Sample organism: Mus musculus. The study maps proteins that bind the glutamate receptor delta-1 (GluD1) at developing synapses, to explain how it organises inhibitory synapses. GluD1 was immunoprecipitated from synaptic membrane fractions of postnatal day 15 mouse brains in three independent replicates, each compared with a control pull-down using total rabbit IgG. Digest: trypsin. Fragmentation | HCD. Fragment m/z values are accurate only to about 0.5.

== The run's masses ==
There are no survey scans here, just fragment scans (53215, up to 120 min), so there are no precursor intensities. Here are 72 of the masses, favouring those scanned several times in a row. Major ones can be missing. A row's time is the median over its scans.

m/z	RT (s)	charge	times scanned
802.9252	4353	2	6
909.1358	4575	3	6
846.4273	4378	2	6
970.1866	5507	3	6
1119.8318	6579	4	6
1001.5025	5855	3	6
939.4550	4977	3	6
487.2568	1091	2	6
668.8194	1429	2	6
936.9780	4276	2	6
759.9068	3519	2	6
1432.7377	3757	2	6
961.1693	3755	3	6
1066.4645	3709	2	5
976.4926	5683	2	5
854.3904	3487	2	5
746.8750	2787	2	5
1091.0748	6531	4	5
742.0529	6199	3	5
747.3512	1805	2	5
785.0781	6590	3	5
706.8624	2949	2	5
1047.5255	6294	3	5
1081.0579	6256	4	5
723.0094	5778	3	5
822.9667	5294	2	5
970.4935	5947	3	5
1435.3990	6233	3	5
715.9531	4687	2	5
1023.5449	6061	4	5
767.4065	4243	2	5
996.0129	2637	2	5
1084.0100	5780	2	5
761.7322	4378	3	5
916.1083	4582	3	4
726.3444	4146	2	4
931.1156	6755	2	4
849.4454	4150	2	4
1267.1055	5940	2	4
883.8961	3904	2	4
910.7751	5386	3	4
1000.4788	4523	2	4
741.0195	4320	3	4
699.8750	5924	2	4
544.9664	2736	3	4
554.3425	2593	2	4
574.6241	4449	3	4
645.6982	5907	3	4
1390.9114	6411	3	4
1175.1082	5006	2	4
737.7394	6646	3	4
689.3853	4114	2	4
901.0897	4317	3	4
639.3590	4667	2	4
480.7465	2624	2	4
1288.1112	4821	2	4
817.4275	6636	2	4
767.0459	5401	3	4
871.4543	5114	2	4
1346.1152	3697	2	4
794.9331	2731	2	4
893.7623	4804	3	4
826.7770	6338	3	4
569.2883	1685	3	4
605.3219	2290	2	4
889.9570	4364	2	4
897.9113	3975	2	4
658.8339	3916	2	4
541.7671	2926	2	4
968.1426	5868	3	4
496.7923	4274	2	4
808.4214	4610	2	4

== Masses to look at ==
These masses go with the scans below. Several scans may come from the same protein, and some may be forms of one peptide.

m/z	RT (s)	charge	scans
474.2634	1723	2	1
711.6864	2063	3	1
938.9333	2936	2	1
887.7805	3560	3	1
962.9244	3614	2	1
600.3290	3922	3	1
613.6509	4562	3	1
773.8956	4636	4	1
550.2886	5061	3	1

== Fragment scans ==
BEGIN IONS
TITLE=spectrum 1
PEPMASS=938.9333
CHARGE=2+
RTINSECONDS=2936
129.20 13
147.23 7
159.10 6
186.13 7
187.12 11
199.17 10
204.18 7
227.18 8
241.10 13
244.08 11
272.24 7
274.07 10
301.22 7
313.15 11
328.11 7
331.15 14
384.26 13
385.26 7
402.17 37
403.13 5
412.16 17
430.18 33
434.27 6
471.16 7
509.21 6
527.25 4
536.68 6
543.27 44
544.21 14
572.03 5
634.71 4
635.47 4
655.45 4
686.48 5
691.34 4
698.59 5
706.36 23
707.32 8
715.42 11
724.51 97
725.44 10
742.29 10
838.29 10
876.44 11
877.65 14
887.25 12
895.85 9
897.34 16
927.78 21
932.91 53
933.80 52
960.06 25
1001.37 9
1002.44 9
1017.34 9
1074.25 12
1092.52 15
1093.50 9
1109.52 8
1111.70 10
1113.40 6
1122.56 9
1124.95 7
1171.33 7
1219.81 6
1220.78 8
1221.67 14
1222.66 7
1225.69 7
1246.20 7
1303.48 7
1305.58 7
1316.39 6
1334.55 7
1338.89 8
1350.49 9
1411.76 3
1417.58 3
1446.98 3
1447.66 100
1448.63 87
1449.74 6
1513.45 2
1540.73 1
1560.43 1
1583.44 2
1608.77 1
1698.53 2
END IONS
Putative IDs: {"GESGVPEEDTGLYPSSPR": 0.99}
From: LysM and putative peptidoglycan-binding domain-containing protein 1 (Lysmd1, Q9D0E3)
Ions assigned: 159.10 is a2; 187.12 is b2; 272.24 is y2; 274.07 is b3; 313.15 is b4-H2O; 331.15 is b4; 402.17 is a5; 412.16 is b5-H2O; 430.18 is b5; 509.21 is b6-H2O; 527.25 is b6; 543.27 is y5; 544.21 is y5+i; 706.36 is y6; 707.32 is y6+i; 715.42 is y13-H2O^2; 724.51 is y13^2; 876.44 is y8; 1001.37 is b10; 1092.52 is y10; 1093.50 is y10+i; 1221.67 is y11; 1222.66 is y11+i; 1334.55 is b13; 1350.49 is y12; 1447.66 is y13; 1448.63 is y13+i

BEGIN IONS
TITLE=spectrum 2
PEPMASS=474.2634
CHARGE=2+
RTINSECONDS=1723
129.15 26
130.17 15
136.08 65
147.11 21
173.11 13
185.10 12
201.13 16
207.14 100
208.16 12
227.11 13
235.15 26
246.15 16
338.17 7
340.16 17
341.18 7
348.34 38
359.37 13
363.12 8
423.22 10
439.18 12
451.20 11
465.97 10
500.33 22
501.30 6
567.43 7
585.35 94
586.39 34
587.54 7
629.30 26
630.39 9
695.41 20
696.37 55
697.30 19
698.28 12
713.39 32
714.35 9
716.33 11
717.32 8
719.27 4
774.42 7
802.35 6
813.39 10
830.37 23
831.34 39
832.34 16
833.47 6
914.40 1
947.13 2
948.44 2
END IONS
Putative IDs: {"AYQPEIVK": 0.99}
From: Tau-tubulin kinase 2 (Ttbk2, Q3UVR3)
Ions assigned: 129.15 is y1-H2O; 136.08 is immonium Y; 147.11 is y1; 207.14 is a2; 235.15 is b2; 246.15 is y2; 348.34 is y6-H2O^2; 359.37 is y3; 363.12 is b3; 567.43 is y5-H2O; 585.35 is y5; 586.39 is y5+i; 695.41 is y6-H2O; 696.37 is y6-NH3; 697.30 is y6-NH3+i; 713.39 is y6; 714.35 is y6+i

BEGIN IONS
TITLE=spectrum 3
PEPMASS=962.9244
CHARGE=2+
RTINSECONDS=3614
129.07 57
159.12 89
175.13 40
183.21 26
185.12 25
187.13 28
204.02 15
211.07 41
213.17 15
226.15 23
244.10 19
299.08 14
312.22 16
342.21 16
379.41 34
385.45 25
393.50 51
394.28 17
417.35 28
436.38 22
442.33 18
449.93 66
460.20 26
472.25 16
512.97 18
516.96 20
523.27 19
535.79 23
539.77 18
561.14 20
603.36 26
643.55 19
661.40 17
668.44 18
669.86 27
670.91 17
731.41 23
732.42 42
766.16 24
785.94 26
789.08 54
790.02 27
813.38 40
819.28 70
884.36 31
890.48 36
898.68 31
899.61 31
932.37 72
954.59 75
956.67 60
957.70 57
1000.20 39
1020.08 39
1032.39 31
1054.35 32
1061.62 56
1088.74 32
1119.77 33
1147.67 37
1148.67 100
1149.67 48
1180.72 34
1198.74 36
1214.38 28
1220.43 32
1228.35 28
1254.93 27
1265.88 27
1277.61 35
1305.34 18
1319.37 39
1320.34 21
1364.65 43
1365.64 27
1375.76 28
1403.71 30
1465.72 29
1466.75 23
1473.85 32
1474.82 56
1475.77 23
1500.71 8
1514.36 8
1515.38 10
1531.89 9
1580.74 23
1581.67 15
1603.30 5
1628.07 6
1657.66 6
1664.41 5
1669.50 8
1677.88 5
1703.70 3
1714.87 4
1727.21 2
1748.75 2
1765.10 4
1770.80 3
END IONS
Putative IDs: {"TGWDTSESELSEGELER": 0.99}
From: Pre-mRNA-processing factor 40 homolog B (Prpf40b, Q80W14)
Ions assigned: 175.13 is y1; 417.35 is y3; 442.33 is b4-H2O; 460.20 is b4; 561.14 is b5; 603.36 is y5; 732.42 is y6; 819.28 is y7; 884.36 is y15^2; 932.37 is y8; 1061.62 is y9; 1148.67 is y10; 1149.67 is y10+i; 1277.61 is y11; 1364.65 is y12; 1365.64 is y12+i; 1465.72 is y13; 1466.75 is y13+i; 1580.74 is y14; 1581.67 is y14+i; 1748.75 is y15-H2O

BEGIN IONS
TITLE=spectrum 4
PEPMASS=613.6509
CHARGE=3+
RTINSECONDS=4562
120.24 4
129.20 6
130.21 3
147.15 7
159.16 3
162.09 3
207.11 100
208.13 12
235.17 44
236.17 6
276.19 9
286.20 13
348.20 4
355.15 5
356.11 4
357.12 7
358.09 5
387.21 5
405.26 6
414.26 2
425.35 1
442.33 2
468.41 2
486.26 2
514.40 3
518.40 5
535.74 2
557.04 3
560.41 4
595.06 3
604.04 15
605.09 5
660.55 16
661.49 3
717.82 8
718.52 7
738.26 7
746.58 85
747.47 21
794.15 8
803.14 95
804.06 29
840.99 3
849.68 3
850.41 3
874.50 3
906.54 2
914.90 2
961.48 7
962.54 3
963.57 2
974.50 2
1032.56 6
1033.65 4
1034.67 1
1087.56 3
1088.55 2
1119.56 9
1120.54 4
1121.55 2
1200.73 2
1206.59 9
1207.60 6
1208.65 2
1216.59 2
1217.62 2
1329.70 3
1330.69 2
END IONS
Putative IDs: {"SFLGDLSSASDKLIEEK": 0.99}
From: Tau-tubulin kinase 2 (Ttbk2, Q3UVR3)
Ions assigned: 120.24 is immonium F; 129.20 is y1-H2O; 147.15 is y1; 207.11 is a2; 235.17 is b2; 276.19 is y2; 348.20 is b3; 518.40 is y4; 560.41 is y10^2; 604.04 is y11^2; 660.55 is y12^2; 746.58 is y14^2; 803.14 is y15^2; 874.50 is y7; 961.48 is y8; 962.54 is y8+i; 1032.56 is y9; 1033.65 is y9+i; 1119.56 is y10; 1120.54 is y10+i; 1206.59 is y11; 1207.60 is y11+i; 1208.65 is b12

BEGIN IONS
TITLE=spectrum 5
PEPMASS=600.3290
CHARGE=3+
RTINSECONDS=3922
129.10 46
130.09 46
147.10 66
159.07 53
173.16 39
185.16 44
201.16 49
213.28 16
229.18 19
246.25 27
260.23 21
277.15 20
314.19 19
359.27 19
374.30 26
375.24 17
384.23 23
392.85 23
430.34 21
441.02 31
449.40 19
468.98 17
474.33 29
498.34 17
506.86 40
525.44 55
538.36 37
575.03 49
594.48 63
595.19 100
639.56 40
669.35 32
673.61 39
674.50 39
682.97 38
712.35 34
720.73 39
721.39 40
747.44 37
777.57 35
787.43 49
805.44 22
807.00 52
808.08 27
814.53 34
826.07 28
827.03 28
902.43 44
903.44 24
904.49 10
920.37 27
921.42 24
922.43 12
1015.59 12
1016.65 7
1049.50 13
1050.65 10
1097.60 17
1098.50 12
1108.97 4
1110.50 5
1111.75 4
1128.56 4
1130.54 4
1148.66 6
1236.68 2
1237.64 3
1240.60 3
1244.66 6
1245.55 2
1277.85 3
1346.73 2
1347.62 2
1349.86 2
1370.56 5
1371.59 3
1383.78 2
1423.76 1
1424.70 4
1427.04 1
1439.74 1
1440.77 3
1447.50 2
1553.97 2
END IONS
Putative IDs: {"WTRPKDLDDLEALVK": 0.99}
From: Pre-mRNA-processing factor 40 homolog B (Prpf40b, Q80W14)
Ions assigned: 129.10 is y1-H2O; 147.10 is y1; 159.07 is immonium W; 229.18 is y2-NH3; 246.25 is y2; 260.23 is a2; 359.27 is y3; 392.85 is b6^2; 430.34 is y4; 449.40 is b7^2; 506.86 is b8^2; 538.36 is y14^3; 594.48 is prec-H2O^3; 669.35 is b5; 720.73 is b12^2; 777.57 is b13^2; 787.43 is y7; 807.00 is y14^2; 902.43 is y8; 903.44 is y8+i; 1015.59 is y9; 1016.65 is y9+i; 1110.50 is b9-NH3; 1130.54 is y10; 1240.60 is b10; 1440.77 is b12; 1553.97 is b13

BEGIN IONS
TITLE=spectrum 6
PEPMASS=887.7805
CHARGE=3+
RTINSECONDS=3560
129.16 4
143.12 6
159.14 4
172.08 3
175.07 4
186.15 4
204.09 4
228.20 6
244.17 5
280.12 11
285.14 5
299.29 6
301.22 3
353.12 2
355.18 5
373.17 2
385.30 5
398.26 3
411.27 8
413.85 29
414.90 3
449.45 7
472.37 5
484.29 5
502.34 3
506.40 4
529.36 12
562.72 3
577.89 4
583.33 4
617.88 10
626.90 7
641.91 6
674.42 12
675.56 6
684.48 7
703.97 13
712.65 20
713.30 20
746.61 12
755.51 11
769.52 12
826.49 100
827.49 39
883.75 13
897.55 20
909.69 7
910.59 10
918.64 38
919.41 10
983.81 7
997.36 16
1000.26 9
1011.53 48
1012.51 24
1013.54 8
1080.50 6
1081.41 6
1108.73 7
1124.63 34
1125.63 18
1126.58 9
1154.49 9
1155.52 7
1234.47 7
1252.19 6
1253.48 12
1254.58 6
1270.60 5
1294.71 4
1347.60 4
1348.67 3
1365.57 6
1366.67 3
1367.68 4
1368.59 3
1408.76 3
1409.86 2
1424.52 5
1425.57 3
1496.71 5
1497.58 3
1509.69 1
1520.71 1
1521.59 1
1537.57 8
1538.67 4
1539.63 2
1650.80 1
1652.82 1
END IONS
Putative IDs: {"AATEEENSHGQVNGILNAPSLGSPIR": 0.99}
From: Tau-tubulin kinase 2 (Ttbk2, Q3UVR3)
Ions assigned: 143.12 is b2; 175.07 is y1; 244.17 is b3; 355.18 is b4-H2O; 373.17 is b4; 385.30 is y3; 413.85 is y8^2; 449.45 is y9^2; 472.37 is y4; 484.29 is b5-H2O; 502.34 is b5; 506.40 is y10^2; 529.36 is y5; 577.89 is b11^2; 684.48 is b13^2; 703.97 is b14-H2O^2; 713.30 is b14^2; 769.52 is b15^2; 826.49 is y8; 827.49 is y8+i; 897.55 is y9; 918.64 is b18^2; 1011.53 is y10; 1012.51 is y10+i; 1080.50 is y21^2; 1124.63 is y11; 1125.63 is y11+i; 1154.49 is b11; 1155.52 is b11+i; 1253.48 is b12; 1254.58 is b12+i; 1294.71 is y13; 1367.68 is b13; 1368.59 is b13+i; 1408.76 is y14; 1409.86 is y14+i; 1424.52 is b14; 1425.57 is b14+i; 1537.57 is b15; 1538.67 is b15+i; 1650.80 is b16

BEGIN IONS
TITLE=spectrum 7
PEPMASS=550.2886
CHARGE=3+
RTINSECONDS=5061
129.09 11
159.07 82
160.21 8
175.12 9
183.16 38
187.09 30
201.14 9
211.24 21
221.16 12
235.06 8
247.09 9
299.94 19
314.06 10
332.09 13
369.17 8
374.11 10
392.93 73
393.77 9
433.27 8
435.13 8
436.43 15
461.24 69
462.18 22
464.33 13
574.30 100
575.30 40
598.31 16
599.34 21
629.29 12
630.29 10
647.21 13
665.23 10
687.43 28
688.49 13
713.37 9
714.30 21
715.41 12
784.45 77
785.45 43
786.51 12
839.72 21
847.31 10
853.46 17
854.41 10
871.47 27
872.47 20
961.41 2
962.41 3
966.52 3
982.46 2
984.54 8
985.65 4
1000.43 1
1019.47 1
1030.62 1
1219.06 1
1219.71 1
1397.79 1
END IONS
Putative IDs: {"SVEDSFLSPIISQAR": 0.99}
From: Tau-tubulin kinase 2 (Ttbk2, Q3UVR3)
Ions assigned: 159.07 is a2; 175.12 is y1; 187.09 is b2; 374.11 is y3; 392.93 is y7^2; 433.27 is b8^2; 436.43 is y8^2; 461.24 is y4; 462.18 is y4+i; 574.30 is y5; 575.30 is y5+i; 629.29 is b12-H2O^2; 647.21 is b6-H2O; 665.23 is b6; 687.43 is y6; 688.49 is y6+i; 784.45 is y7; 785.45 is y7+i; 853.46 is y8-H2O; 854.41 is y8-H2O+i; 871.47 is y8; 962.41 is b9; 966.52 is y9-H2O; 984.54 is y9; 985.65 is y9+i

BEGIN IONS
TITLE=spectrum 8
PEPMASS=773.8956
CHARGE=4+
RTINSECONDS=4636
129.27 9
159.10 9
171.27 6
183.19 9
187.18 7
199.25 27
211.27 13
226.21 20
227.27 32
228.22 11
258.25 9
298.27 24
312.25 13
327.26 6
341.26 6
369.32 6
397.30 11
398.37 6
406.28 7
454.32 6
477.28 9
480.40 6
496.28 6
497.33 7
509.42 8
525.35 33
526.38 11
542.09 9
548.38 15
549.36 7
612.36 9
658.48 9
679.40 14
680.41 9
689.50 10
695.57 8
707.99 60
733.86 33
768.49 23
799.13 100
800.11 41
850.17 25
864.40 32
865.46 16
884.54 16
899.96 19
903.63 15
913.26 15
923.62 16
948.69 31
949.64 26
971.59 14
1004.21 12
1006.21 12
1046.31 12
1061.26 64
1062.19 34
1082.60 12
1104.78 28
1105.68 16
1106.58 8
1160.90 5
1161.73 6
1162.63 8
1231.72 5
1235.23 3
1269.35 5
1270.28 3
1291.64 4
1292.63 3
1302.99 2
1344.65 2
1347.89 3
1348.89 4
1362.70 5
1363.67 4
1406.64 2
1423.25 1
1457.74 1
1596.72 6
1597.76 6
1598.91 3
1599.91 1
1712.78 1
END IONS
Putative IDs: {"LLAVGTSEISPQAIDPHAEGQIGQMAAMQK at M+1": 0.99}
From: Tau-tubulin kinase 2 (Ttbk2, Q3UVR3)
Ions assigned: 199.25 is a2; 227.27 is b2; 258.25 is y2-NH3; 298.27 is b3; 369.32 is a4; 397.30 is b4; 406.28 is y3; 454.32 is b5; 477.28 is y4; 548.38 is y5; 549.36 is y5+i; 679.40 is y6; 707.99 is y20^3; 799.13 is y15^2; 864.40 is y8; 884.54 is b9; 913.26 is y17^2; 948.69 is y18^2; 971.59 is b10; 1061.26 is y20^2; 1104.78 is y21^2; 1162.63 is y11; 1269.35 is y24^2; 1291.64 is y12; 1292.63 is y12+i; 1344.65 is y13-H2O; 1362.70 is y13; 1363.67 is y13+i; 1596.72 is y15; 1597.76 is y15+i

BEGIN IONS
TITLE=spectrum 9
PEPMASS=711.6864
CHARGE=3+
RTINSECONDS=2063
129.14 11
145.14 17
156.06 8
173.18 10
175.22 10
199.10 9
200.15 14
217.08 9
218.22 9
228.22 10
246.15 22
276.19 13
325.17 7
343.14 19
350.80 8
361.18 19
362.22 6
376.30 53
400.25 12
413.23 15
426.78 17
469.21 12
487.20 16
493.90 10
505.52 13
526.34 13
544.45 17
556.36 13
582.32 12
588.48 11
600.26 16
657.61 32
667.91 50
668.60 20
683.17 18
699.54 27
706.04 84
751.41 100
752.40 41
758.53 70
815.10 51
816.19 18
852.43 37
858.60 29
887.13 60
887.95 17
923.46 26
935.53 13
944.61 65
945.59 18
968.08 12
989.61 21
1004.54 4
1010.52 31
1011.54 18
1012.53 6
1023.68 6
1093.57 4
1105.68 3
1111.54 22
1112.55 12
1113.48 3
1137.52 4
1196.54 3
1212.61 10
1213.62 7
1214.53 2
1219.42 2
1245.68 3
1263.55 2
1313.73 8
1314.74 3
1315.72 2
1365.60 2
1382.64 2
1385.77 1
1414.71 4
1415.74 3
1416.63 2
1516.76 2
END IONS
Putative IDs: {"SGTDGSLTTTTTSATPQLHTR": 0.99}
From: Tau-tubulin kinase 2 (Ttbk2, Q3UVR3)
Ions assigned: 145.14 is b2; 175.22 is y1; 246.15 is b3; 276.19 is y2; 343.14 is b4-H2O; 361.18 is b4; 362.22 is b4+i; 376.30 is y6^2; 413.23 is y3; 426.78 is y7^2; 487.20 is b6-H2O; 526.34 is y4; 556.36 is y10^2; 600.26 is b7-H2O; 657.61 is y12^2; 706.04 is prec-H2O^3; 751.41 is y6; 752.40 is y6+i; 758.53 is y14^2; 815.10 is y15^2; 852.43 is y7; 858.60 is y16^2; 887.13 is y17^2; 923.46 is y8; 935.53 is y18-H2O^2; 944.61 is y18^2; 1004.54 is b11-H2O; 1010.52 is y9; 1011.54 is y9+i; 1023.68 is y20^2; 1093.57 is y10-H2O; 1111.54 is y10; 1112.55 is y10+i; 1212.61 is y11; 1213.62 is y11+i; 1263.55 is b14-H2O; 1313.73 is y12; 1314.74 is y12+i; 1382.64 is b15; 1414.71 is y13; 1415.74 is y13+i

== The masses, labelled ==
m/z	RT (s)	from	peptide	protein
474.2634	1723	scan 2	AYQPEIVK	Ttbk2
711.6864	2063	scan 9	SGTDGSLTTTTTSATPQLHTR	Ttbk2
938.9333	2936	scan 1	GESGVPEEDTGLYPSSPR	Lysmd1
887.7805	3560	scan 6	AATEEENSHGQVNGILNAPSLGSPIR	Ttbk2
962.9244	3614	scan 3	TGWDTSESELSEGELER	Prpf40b
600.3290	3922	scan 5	WTRPKDLDDLEALVK	Prpf40b
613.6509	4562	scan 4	SFLGDLSSASDKLIEEK	Ttbk2
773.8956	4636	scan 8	LLAVGTSEISPQAIDPHAEGQIGQMAAMQK at M+1	Ttbk2
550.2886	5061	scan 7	SVEDSFLSPIISQAR	Ttbk2

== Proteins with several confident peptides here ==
- Scans 2, 4, 6, 7, 8 and 9: 6 peptides of Tau-tubulin kinase 2 (Ttbk2, Q3UVR3). These scans cover residues 300-320, 400-425, 845-874, 972-979, 989-1005 and 1034-1048 of its 1243 residues.
- Scans 3 and 5: 2 peptides of Pre-mRNA-processing factor 40 homolog B (Prpf40b, Q80W14). These scans cover residues 161-175 and 841-857 of its 870 residues.